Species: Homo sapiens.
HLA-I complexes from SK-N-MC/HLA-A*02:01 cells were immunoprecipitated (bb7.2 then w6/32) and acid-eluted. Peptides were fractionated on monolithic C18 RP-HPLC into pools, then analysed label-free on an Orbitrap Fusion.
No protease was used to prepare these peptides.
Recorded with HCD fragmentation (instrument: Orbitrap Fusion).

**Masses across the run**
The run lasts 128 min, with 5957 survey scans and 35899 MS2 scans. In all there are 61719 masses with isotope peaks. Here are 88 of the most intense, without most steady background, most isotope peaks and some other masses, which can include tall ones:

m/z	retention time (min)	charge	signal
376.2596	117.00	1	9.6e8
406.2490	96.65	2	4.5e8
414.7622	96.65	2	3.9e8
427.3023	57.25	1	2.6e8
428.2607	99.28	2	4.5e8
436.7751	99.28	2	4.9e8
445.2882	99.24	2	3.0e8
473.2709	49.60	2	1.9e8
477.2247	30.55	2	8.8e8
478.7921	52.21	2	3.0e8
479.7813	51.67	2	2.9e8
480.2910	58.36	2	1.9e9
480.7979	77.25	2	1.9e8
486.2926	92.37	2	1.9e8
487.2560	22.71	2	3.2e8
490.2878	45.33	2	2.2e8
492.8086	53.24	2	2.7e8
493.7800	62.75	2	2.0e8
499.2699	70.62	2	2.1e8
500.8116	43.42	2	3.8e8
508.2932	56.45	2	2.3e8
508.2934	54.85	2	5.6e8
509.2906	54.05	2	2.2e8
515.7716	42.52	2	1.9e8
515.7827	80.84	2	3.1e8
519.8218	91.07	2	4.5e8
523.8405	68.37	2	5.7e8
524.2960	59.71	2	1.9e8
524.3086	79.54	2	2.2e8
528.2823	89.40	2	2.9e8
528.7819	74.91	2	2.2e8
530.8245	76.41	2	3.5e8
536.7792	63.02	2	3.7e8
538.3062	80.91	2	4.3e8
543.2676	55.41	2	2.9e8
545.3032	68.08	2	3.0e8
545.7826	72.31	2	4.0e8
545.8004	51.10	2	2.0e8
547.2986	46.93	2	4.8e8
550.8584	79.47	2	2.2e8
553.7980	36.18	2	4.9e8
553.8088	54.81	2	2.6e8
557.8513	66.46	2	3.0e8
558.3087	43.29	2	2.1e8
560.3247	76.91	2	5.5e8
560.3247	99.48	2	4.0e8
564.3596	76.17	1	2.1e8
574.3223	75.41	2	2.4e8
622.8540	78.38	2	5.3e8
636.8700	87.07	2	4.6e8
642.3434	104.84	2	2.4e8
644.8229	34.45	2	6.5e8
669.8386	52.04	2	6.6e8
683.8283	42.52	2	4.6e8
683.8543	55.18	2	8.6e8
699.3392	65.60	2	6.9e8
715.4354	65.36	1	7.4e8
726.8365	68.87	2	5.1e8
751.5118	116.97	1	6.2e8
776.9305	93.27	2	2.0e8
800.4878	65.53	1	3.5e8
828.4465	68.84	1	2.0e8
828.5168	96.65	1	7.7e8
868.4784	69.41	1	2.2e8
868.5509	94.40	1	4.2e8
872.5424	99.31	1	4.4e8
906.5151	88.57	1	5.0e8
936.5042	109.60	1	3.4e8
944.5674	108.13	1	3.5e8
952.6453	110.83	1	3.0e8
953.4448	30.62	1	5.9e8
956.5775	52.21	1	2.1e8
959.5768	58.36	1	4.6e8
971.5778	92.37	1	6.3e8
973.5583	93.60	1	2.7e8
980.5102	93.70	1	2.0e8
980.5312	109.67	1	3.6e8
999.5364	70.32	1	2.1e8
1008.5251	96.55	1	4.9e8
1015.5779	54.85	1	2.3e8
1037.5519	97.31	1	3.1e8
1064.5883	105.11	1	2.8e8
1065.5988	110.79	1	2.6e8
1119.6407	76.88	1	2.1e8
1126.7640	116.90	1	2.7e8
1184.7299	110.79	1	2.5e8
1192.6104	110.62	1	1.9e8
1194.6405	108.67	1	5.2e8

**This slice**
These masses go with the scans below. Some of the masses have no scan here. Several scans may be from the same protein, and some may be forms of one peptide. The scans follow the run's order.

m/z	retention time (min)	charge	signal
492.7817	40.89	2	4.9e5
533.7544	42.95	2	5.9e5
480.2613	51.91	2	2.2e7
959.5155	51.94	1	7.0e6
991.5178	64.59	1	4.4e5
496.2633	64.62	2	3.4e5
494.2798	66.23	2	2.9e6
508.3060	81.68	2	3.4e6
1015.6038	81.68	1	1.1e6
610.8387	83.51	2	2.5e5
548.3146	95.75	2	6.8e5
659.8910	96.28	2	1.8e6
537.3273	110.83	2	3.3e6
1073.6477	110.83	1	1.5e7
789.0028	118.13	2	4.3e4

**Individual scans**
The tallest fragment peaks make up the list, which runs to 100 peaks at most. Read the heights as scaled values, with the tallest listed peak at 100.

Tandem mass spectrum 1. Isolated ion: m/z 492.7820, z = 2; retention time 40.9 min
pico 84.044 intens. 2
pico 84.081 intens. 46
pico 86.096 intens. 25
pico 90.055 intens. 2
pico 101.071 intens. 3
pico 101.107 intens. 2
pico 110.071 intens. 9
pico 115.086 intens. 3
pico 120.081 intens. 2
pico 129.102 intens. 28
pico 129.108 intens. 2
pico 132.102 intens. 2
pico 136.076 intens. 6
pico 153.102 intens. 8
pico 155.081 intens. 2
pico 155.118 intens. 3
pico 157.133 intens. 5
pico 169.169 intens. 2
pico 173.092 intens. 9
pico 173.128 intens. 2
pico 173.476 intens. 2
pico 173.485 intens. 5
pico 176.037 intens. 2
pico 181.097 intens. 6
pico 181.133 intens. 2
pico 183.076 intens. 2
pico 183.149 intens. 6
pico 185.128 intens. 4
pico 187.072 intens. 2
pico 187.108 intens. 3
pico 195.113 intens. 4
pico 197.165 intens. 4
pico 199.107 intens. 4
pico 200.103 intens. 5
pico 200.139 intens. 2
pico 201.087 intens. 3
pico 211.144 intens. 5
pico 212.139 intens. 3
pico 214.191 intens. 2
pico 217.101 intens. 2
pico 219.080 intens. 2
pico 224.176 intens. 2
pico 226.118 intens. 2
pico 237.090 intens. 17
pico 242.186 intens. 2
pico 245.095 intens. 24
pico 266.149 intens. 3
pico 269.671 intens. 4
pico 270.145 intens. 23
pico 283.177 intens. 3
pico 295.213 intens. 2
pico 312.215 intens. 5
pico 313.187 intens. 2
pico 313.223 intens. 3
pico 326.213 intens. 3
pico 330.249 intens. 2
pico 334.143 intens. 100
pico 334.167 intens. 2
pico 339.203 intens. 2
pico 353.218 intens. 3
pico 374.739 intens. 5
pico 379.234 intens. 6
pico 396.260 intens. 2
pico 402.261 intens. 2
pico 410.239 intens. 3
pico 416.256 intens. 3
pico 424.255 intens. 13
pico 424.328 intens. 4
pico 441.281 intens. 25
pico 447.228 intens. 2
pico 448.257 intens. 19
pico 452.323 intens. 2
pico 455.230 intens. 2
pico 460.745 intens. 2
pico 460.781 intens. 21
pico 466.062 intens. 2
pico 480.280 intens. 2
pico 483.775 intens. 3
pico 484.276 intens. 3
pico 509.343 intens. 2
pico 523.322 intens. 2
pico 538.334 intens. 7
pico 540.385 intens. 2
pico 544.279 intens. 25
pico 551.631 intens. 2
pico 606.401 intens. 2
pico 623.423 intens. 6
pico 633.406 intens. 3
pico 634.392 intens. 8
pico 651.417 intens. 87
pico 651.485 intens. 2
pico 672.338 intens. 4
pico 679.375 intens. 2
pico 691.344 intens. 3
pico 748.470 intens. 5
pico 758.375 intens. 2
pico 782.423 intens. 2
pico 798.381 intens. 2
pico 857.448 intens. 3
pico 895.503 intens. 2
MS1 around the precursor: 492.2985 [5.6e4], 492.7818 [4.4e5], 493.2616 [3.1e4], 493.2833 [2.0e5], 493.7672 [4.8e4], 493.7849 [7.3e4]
Ranking:
#1 KLAQPLPM[+15.9949]A | confident
Explained peaks:
90.06: y1
237.09: y2
334.14: y3
447.23: y4
544.28: y5
672.34: y6
242.19: b2
313.22: b3
441.28: b4
538.33: b5
269.67: b5++
651.42: b6
326.21: b6++
748.47: b7
374.74: b7++
895.50: b8
448.26: b8++
173.09: y2-CH4SO
219.08: y2-H2O
270.15: y3-CH4SO
480.28: y5-CH4SO
679.38: y7-CH4SO
224.18: b2-H2O
295.21: b3-H2O
424.26: b4-NH3
212.14: b4-H2O++
633.41: b6-H2O
634.39: b6-NH3
101.11: a1
214.19: a2
623.42: a6
460.78: parent-CH4SO++
483.78: parent-H2O++
157.13: internal-LA-CO
183.15: internal-PL-CO
185.13: internal-LA
200.10: internal-AQ
211.14: internal-PL
217.10: internal-PM[+15.9949]-CO
226.12: internal-QP
245.10: internal-PM[+15.9949]
313.19: internal-LAQ
339.20: internal-QPL
410.24: internal-LAQP
455.23: internal-PLPM[+15.9949]
84.04: immonium Q-NH3
84.08: immonium K-NH3
86.10: immonium L/I
101.07: immonium Q

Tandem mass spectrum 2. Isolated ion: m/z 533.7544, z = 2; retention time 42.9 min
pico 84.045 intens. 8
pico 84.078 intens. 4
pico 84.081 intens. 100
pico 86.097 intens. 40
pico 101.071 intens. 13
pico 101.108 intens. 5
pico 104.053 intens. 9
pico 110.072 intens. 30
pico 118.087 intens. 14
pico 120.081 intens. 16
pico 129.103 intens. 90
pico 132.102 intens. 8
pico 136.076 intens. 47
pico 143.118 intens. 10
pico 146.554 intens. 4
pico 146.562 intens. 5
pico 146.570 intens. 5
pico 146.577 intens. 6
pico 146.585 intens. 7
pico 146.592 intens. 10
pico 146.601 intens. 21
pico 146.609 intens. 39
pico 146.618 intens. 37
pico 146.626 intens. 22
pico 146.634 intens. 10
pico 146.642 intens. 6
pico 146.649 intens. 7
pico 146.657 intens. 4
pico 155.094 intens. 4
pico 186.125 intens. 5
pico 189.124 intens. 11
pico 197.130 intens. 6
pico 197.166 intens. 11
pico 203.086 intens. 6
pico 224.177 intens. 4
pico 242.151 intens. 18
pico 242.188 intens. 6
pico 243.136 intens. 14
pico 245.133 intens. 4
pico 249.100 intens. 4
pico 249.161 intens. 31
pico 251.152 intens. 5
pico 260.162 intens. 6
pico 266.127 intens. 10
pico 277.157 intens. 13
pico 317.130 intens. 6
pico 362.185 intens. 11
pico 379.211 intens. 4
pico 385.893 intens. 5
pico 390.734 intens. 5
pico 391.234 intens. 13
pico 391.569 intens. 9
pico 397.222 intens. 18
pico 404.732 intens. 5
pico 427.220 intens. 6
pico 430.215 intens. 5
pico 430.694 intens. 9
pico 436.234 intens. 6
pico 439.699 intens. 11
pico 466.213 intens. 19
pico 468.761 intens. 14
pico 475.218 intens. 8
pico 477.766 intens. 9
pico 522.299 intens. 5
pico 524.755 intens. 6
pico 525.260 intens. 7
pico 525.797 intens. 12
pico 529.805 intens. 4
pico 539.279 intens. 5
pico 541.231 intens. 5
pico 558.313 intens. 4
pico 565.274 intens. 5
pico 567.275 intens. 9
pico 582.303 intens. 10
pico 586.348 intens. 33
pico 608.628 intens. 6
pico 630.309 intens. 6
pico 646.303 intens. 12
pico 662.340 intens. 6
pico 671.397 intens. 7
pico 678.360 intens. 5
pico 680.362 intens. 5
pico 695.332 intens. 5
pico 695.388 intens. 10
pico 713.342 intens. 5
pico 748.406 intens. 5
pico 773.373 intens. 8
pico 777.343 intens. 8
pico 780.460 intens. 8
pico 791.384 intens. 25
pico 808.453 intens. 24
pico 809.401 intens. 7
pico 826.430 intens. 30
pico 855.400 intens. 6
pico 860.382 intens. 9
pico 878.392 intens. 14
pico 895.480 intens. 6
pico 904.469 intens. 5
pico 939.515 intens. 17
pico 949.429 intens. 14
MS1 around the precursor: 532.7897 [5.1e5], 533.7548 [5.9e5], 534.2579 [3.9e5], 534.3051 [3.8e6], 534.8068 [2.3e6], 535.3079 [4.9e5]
Ranking: no confident match

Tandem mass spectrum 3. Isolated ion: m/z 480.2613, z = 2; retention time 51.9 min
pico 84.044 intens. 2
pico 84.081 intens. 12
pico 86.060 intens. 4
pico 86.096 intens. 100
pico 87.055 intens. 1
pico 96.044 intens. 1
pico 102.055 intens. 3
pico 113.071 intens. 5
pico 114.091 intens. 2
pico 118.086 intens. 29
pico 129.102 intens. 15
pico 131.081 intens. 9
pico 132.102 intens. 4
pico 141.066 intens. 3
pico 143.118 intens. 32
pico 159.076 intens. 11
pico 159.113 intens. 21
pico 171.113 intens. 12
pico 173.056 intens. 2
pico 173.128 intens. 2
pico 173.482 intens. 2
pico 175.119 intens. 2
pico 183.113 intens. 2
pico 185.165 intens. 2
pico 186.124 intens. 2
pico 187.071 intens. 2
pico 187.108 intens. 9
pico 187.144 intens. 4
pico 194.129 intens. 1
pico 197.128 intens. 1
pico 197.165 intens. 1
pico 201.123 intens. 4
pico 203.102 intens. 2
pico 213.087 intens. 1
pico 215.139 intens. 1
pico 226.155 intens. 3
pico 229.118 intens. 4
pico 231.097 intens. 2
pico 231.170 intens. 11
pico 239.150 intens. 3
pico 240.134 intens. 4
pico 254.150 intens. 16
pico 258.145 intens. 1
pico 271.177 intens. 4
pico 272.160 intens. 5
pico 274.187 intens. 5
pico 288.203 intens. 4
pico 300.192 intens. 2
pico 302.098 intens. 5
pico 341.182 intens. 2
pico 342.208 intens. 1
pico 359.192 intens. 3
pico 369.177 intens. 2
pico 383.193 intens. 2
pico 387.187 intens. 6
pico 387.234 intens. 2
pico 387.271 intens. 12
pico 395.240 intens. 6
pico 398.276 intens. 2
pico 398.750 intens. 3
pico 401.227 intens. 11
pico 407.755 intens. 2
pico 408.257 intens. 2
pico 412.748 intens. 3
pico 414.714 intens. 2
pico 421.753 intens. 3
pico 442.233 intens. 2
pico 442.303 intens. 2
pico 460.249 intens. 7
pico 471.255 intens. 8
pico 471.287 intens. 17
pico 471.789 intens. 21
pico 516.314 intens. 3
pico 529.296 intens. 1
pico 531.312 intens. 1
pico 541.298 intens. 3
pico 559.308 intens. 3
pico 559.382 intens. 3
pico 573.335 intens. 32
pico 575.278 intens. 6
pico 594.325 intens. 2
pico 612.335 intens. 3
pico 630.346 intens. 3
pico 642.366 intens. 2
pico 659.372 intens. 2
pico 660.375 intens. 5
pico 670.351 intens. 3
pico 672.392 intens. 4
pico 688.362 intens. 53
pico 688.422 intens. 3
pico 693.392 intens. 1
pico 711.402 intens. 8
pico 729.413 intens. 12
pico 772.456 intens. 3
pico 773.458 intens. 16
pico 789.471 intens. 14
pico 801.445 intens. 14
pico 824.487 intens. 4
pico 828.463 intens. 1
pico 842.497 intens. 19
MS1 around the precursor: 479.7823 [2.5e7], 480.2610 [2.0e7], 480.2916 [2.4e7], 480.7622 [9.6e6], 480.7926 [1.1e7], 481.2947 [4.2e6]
Ranking:
#1 GTIDGEVRL | confident
Explained peaks:
132.10: y1
288.20: y2
387.27: y3
516.31: y4
573.34: y5
688.36: y6
801.45: y7
401.23: y7++
159.08: b2
272.16: b3
387.19: b4
414.71: b8++
114.09: y1-H2O
271.18: y2-NH3
670.35: y6-H2O
141.07: b2-H2O
254.15: b3-H2O
369.18: b4-H2O
131.08: a2
359.19: a4
471.26: parent-H2O++
173.06: internal-DG
187.07: internal-GE
187.14: internal-TI-CO
197.13: internal-TI-H2O
201.12: internal-ID-CO
215.14: internal-TI
229.12: internal-ID
302.10: internal-DGE
84.04: immonium E-H2O
86.10: immonium L/I
102.06: immonium E

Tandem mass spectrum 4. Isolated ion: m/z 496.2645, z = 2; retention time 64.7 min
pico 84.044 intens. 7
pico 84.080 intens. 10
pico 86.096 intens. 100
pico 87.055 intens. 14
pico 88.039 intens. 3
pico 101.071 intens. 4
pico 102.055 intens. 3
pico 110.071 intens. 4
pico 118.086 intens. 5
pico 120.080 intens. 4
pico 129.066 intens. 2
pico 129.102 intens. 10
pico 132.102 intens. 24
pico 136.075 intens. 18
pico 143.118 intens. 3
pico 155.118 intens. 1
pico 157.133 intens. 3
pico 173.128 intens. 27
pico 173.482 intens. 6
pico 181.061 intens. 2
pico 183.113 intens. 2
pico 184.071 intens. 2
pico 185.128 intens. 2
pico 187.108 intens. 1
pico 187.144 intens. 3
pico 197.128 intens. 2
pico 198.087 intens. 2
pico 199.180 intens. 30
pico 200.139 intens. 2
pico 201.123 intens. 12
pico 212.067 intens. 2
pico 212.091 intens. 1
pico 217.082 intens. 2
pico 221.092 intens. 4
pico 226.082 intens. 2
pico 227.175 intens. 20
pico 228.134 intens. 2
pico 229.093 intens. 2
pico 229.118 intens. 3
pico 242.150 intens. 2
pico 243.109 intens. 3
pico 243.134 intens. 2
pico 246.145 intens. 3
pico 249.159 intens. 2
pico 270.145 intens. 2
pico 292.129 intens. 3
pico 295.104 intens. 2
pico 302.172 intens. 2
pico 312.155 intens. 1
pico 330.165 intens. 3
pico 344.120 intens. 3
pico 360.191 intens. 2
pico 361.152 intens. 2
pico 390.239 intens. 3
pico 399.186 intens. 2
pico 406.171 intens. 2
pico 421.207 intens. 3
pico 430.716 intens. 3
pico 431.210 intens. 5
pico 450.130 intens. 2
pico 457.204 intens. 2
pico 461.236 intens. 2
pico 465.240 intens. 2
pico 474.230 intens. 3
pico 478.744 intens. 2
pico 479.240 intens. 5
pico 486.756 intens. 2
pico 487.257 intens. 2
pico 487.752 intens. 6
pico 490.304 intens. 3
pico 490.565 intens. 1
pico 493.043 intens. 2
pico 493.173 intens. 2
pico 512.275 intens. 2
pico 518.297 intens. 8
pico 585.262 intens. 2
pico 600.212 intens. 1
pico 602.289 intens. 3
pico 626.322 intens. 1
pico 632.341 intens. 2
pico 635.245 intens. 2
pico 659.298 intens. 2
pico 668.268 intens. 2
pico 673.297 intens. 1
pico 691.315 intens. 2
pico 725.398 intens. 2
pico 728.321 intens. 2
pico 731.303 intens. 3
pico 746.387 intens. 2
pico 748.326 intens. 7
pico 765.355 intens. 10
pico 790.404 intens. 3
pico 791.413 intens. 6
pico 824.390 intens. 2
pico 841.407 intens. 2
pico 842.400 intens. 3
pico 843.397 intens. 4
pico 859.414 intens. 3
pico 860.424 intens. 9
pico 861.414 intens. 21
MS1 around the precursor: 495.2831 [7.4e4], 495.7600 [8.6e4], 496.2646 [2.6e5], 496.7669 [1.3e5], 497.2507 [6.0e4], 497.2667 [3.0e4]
Ranking:
#1 LLYGANNNL | confident
Explained peaks:
132.10: y1
246.15: y2
360.19: y3
474.23: y4
602.29: y6
765.36: y7
227.18: b2
390.24: b3
518.30: b5
632.34: b6
746.39: b7
860.42: b8
228.13: y2-H2O
229.12: y2-NH3
457.20: y4-NH3
585.26: y6-NH3
748.33: y7-NH3
861.41: y8-NH3
843.40: b8-NH3
199.18: a2
490.30: a5
487.26: parent-H2O++
487.75: parent-NH3++
101.07: internal-GA-CO
129.07: internal-GA
221.09: internal-YG
229.09: internal-NN
243.11: internal-GAN
292.13: internal-YGA
406.17: internal-YGAN
86.10: immonium L/I
87.06: immonium N
136.08: immonium Y

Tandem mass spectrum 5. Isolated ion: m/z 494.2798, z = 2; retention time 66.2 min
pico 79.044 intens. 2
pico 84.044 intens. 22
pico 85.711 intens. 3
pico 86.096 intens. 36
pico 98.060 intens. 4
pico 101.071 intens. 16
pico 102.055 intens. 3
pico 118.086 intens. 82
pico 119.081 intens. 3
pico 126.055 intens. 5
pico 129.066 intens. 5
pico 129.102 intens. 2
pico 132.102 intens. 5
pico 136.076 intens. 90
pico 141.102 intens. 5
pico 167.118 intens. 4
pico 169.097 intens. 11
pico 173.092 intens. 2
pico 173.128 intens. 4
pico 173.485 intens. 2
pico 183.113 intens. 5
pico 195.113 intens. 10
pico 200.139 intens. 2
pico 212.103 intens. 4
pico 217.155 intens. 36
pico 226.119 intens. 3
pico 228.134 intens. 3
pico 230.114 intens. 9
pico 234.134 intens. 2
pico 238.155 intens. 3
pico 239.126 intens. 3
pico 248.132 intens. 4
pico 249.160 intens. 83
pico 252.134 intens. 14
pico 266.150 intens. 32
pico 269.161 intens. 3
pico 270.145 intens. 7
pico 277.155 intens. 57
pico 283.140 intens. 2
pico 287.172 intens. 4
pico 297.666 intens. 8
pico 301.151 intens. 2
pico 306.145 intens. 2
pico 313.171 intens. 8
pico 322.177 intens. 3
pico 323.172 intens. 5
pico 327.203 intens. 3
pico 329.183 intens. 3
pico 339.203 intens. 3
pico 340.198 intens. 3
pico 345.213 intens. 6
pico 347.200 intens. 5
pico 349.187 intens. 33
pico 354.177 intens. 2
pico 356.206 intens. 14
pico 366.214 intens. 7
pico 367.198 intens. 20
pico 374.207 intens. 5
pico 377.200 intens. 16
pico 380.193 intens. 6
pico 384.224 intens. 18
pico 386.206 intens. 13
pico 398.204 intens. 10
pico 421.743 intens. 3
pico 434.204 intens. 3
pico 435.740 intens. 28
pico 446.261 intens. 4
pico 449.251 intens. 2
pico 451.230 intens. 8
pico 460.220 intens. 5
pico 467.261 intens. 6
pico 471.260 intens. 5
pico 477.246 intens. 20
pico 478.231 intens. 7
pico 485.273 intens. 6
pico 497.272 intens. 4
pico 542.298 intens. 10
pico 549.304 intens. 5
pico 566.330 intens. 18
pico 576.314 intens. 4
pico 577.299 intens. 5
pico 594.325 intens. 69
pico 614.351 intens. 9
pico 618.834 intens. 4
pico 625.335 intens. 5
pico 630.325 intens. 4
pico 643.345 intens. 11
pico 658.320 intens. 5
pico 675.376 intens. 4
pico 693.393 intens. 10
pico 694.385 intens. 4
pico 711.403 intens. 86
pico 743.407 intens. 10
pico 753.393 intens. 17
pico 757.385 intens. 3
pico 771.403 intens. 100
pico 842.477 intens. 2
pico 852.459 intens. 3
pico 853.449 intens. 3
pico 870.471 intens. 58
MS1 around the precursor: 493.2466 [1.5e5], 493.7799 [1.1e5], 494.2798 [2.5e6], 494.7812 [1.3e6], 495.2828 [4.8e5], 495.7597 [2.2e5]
Ranking:
#1 YLPPATQVV | confident
Explained peaks:
118.09: y1
217.16: y2
345.21: y3
446.26: y4
614.35: y6
711.40: y7
277.16: b2
374.21: b3
471.26: b4
542.30: b5
643.35: b6
771.40: b7
870.47: b8
327.20: y3-H2O
693.39: y7-H2O
625.34: b6-H2O
753.39: b7-H2O
852.46: b8-H2O
853.45: b8-NH3
249.16: a2
743.41: a7
842.48: a8
485.27: parent-H2O++
141.10: internal-PA-CO
167.12: internal-PP-CO
169.10: internal-PA
173.09: internal-AT
195.11: internal-PP
200.14: internal-QV-CO
212.10: internal-TQ-H2O
228.13: internal-QV
230.11: internal-TQ
252.13: internal-PAT-H2O
266.15: internal-PPA
270.15: internal-PAT
283.14: internal-ATQ-H2O
301.15: internal-ATQ
329.18: internal-TQV
367.20: internal-PPAT
398.20: internal-PATQ
497.27: internal-PATQV
594.33: internal-PPATQV
84.04: immonium Q-NH3
86.10: immonium L/I
101.07: immonium Q
136.08: immonium Y

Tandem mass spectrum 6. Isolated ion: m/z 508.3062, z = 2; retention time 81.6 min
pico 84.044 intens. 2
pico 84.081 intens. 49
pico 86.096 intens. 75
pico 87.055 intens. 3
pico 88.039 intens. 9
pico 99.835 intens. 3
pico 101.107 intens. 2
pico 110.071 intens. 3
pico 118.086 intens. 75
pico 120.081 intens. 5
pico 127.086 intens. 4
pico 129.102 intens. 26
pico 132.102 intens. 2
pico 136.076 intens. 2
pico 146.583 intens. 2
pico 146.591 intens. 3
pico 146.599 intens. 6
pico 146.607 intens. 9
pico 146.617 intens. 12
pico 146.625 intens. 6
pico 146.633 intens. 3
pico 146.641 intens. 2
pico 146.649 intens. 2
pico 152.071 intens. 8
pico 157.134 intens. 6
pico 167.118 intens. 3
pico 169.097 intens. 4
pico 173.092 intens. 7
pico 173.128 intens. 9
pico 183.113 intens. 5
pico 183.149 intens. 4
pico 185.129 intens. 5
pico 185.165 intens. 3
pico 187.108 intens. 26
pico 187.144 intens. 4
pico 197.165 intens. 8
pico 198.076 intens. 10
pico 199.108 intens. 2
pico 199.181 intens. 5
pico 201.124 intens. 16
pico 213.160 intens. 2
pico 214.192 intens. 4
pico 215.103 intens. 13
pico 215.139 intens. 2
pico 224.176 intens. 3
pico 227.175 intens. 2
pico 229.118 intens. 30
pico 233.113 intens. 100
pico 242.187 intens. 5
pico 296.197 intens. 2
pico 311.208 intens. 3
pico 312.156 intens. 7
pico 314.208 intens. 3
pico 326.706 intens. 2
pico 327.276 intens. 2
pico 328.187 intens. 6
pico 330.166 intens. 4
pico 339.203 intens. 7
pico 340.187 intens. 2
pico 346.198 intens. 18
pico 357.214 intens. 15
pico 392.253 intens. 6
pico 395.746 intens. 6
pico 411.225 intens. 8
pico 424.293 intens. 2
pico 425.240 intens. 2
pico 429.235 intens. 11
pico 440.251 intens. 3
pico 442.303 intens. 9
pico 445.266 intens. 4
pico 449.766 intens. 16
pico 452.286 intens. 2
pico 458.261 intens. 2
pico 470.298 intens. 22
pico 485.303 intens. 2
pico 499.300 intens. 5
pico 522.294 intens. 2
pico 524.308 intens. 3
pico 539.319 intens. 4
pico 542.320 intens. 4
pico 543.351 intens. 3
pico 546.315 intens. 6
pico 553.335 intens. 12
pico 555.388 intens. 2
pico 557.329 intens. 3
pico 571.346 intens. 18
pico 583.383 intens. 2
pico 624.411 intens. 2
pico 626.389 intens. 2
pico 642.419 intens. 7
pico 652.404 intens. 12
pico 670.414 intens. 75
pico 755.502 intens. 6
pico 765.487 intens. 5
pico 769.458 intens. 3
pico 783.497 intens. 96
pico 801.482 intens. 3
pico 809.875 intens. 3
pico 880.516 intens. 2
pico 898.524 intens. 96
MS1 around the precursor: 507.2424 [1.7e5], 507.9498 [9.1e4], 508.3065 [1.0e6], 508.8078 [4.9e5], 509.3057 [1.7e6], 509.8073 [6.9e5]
Ranking:
#1 KLDITVLDV | confident
Explained peaks:
118.09: y1
233.11: y2
346.20: y3
445.27: y4
546.32: y5
242.19: b2
357.21: b3
470.30: b4
571.35: b5
670.41: b6
783.50: b7
392.25: b7++
898.52: b8
449.77: b8++
215.10: y2-H2O
328.19: y3-H2O
224.18: b2-H2O
339.20: b3-H2O
340.19: b3-NH3
452.29: b4-H2O
553.34: b5-H2O
652.40: b6-H2O
326.71: b6-H2O++
765.49: b7-H2O
880.52: b8-H2O
101.11: a1
214.19: a2
442.30: a4
543.35: a5
642.42: a6
755.50: a7
499.30: parent-H2O++
173.13: internal-TV-CO
183.11: internal-TV-H2O
185.17: internal-VL-CO
187.14: internal-IT-CO
201.12: internal-TV
213.16: internal-VL
215.14: internal-IT
229.12: internal-LD
296.20: internal-ITV-H2O
312.16: internal-DIT-H2O
314.21: internal-ITV
330.17: internal-DIT
429.24: internal-DITV
84.08: immonium K-NH3
86.10: immonium L/I
88.04: immonium D

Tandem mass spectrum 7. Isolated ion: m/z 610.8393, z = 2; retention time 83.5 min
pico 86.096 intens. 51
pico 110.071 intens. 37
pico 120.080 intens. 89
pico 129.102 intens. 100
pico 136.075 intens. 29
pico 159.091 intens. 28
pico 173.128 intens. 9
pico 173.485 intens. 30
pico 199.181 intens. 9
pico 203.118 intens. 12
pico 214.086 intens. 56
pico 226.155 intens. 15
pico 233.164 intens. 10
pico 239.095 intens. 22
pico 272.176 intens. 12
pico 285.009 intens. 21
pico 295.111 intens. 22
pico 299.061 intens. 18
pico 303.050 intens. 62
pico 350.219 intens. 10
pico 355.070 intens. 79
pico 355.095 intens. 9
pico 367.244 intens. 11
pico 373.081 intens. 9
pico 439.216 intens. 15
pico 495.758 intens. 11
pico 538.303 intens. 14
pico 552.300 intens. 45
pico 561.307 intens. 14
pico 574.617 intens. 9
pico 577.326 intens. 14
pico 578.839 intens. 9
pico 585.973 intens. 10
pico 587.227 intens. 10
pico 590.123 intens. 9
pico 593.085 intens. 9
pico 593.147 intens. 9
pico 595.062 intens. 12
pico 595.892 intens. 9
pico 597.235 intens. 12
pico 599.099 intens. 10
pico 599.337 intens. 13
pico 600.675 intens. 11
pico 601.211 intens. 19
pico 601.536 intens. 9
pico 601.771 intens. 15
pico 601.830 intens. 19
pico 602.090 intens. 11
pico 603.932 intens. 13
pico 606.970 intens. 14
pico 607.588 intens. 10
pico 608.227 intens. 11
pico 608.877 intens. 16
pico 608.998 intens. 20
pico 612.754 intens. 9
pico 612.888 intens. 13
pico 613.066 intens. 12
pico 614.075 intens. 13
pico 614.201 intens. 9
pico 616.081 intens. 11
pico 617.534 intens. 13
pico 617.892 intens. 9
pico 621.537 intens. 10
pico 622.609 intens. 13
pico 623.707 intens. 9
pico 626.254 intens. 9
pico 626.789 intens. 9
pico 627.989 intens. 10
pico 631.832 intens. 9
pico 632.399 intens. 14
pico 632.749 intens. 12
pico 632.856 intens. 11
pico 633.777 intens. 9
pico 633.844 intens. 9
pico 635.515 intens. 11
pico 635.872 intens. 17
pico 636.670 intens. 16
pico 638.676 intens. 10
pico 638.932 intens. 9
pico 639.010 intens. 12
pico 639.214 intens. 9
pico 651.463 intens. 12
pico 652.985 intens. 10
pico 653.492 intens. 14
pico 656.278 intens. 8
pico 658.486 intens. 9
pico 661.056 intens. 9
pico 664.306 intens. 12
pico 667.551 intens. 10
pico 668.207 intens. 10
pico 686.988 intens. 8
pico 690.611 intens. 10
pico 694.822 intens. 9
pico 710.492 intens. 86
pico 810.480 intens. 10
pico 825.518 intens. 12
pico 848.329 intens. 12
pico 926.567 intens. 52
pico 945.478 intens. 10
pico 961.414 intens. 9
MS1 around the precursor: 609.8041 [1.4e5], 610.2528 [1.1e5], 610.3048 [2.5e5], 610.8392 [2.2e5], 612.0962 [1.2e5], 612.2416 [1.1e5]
Ranking:
#1 FM[+15.9949]TDPIRILV | confident
Explained peaks:
710.49: y6
825.52: y7
926.57: y8
295.11: b2
439.22: b7++
495.76: b8++
552.30: b9++
578.84: parent-CH4SO++
601.83: parent-H2O++
367.24: internal-PIR
86.10: immonium L/I
120.08: immonium F

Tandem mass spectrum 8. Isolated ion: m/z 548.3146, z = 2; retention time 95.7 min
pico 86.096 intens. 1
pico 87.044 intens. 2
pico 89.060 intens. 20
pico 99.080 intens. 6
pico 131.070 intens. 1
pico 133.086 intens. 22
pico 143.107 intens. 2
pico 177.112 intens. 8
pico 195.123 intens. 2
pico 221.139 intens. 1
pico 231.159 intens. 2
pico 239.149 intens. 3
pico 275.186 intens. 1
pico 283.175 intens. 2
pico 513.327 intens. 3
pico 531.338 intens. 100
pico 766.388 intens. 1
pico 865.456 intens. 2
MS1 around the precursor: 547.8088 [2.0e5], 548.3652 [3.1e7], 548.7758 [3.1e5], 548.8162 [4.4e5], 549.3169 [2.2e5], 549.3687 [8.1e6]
Ranking:
#1 RLADYFVLV | probable
Explained peaks:
766.39: b6
865.46: b7
86.10: immonium L/I

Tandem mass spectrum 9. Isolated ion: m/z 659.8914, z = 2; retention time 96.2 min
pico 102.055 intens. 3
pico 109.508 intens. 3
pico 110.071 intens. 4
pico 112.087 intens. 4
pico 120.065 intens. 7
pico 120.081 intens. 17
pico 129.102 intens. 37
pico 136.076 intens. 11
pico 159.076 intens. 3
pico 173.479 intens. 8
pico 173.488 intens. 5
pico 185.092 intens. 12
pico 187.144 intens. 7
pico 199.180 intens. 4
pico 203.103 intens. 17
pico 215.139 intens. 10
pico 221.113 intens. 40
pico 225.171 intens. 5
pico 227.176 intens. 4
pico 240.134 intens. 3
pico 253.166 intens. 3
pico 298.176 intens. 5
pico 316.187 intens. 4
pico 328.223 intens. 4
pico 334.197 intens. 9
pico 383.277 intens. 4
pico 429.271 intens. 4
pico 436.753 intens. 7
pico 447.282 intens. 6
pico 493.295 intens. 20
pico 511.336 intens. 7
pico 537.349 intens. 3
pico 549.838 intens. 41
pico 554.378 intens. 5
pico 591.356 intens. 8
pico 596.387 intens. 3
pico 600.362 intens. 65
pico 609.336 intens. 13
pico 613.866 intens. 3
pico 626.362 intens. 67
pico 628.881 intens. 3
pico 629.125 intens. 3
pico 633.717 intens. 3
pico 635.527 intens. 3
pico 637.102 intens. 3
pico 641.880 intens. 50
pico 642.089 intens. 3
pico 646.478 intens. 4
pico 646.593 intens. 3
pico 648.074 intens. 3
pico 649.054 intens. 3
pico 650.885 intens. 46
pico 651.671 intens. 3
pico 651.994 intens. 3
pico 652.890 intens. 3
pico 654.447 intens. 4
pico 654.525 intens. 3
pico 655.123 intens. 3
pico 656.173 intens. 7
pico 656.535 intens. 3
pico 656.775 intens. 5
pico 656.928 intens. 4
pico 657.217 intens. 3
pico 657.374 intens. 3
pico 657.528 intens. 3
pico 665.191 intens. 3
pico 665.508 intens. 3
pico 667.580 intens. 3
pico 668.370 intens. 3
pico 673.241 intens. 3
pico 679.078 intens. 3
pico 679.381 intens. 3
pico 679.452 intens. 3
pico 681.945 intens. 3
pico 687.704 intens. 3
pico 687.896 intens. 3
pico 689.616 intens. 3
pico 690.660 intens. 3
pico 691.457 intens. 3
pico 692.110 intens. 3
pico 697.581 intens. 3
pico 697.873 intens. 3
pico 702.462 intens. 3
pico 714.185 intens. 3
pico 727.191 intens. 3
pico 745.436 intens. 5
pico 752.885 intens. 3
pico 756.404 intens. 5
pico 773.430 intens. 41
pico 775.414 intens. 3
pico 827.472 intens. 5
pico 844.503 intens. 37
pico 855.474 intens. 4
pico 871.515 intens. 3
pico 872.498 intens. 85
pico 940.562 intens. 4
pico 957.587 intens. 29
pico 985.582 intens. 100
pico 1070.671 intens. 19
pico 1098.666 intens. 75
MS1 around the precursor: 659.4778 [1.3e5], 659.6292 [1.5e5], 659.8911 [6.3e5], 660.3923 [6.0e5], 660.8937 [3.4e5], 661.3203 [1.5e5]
Ranking:
#1 RLIQDFVLLTT | confident
Explained peaks:
120.07: y1
221.11: y2
334.20: y3
447.28: y4
383.28: b3
511.34: b4
626.36: b5
773.43: b6
872.50: b7
436.75: b7++
985.58: b8
493.30: b8++
1098.67: b9
549.84: b9++
600.36: b10++
102.06: y1-H2O
203.10: y2-H2O
316.19: y3-H2O
429.27: y4-H2O
253.17: b2-NH3
609.34: b5-NH3
756.40: b6-NH3
855.47: b7-NH3
591.36: b10-H2O++
745.44: a6
844.50: a7
957.59: a8
1070.67: a9
650.89: parent-H2O++
187.14: internal-LT-CO
199.18: internal-LI-CO
215.14: internal-LT
227.18: internal-LI
328.22: internal-LLT
112.09: immonium R-NH3
120.08: immonium F

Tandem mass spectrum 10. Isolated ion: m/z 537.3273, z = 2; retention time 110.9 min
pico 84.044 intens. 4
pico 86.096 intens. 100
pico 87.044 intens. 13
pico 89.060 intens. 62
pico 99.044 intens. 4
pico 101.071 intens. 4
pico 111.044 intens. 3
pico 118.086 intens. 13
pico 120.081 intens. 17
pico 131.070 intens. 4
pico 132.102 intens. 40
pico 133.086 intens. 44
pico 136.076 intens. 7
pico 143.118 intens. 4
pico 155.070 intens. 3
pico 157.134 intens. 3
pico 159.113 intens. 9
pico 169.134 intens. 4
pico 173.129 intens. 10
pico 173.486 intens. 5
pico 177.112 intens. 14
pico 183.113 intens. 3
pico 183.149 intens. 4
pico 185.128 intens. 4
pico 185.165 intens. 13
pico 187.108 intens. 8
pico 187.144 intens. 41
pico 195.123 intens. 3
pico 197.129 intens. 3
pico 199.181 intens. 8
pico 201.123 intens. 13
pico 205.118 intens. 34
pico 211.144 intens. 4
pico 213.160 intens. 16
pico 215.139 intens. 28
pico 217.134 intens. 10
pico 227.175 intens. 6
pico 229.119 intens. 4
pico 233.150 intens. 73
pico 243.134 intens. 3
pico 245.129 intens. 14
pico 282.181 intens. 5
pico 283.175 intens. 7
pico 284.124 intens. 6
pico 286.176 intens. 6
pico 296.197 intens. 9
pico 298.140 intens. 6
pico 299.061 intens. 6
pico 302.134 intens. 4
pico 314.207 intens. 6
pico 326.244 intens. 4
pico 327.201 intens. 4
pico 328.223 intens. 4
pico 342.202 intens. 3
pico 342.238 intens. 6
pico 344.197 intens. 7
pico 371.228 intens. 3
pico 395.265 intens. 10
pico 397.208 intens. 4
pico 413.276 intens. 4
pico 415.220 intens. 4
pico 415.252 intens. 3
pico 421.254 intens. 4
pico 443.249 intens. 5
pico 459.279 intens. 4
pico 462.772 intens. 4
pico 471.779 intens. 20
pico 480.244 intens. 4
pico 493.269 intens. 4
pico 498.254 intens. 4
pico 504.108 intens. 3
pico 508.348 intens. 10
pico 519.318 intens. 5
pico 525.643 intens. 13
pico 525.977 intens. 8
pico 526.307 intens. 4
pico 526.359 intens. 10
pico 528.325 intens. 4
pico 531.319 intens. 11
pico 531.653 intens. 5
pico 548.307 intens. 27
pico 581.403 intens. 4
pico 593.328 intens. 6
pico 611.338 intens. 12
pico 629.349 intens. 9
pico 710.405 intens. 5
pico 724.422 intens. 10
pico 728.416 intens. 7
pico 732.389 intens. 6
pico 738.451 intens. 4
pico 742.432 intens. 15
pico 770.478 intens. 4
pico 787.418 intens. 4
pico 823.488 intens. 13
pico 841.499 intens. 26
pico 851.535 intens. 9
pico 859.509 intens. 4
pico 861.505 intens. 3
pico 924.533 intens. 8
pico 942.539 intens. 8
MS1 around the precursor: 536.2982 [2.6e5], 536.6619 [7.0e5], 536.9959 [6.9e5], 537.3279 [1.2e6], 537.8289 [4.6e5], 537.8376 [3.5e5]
Ranking:
#1 TLLDSVLVTL | confident
Explained peaks:
132.10: y1
233.15: y2
859.51: y8
215.14: b2
328.22: b3
443.25: b4
629.35: b6
742.43: b7
841.50: b8
942.54: b9
314.21: y3-H2O
526.36: y5-H2O
728.42: y7-H2O
197.13: b2-H2O
611.34: b6-H2O
724.42: b7-H2O
823.49: b8-H2O
924.53: b9-H2O
187.14: a2
415.25: a4
528.33: parent-H2O++
284.12: internal-DSV-H2O
302.13: internal-DSV
342.20: internal-LLD
413.28: internal-VLVT
415.22: internal-LDSV
86.10: immonium L/I

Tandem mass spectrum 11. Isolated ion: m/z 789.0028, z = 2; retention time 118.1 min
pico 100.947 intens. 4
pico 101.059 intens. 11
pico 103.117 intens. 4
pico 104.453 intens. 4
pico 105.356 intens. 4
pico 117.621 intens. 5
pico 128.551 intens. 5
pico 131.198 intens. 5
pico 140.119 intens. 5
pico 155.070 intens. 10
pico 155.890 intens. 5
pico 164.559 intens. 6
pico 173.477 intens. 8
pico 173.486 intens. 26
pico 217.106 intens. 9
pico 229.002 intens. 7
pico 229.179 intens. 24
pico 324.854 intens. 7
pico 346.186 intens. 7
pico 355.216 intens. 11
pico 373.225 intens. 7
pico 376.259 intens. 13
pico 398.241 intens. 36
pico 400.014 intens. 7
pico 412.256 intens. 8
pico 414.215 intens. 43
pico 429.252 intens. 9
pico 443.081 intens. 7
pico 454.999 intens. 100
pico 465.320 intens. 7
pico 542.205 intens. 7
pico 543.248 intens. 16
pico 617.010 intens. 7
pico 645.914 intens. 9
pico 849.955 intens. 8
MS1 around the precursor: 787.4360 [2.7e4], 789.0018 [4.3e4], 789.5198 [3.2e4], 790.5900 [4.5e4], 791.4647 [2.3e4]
Ranking: no peptide assigned

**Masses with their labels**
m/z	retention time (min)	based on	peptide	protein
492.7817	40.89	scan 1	KLAQPLPM[+15.9949]A	MAEA
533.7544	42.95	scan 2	unknown	-
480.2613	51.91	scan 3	GTIDGEVRL	FAT4
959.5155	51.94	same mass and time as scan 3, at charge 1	GTIDGEVRL	FAT4
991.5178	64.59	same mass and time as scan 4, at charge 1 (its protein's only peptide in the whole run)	LLYGANNNL	SLC35A4 (rests on one peptide)
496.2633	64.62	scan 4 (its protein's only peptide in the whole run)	LLYGANNNL	SLC35A4 (rests on one peptide)
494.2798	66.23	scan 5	YLPPATQVV	EIF4A3
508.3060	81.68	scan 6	KLDITVLDV	FAT4
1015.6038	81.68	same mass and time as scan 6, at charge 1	KLDITVLDV	FAT4
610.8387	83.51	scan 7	FM[+15.9949]TDPIRILV	EIF4A3
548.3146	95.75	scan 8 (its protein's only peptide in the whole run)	RLADYFVLV	SBF1 (rests on one peptide)
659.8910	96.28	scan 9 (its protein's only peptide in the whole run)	RLIQDFVLLTT	SH3BP4 (rests on one peptide)
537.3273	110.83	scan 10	TLLDSVLVTL	FAAP100
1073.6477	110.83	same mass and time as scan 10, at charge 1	TLLDSVLVTL	FAAP100
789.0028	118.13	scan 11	unknown	-

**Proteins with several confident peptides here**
- Scans 3 and 6: 2 peptides of Protocadherin Fat 4 (FAT4, Q6V0I7). These scans cover residues 2100-2108 and 2654-2662 of its 4981 residues.
- Scans 5 and 7: 2 peptides of Eukaryotic initiation factor 4A-III (EIF4A3, P38919). These scans cover residues 207-215 and 232-241 of its 411 residues.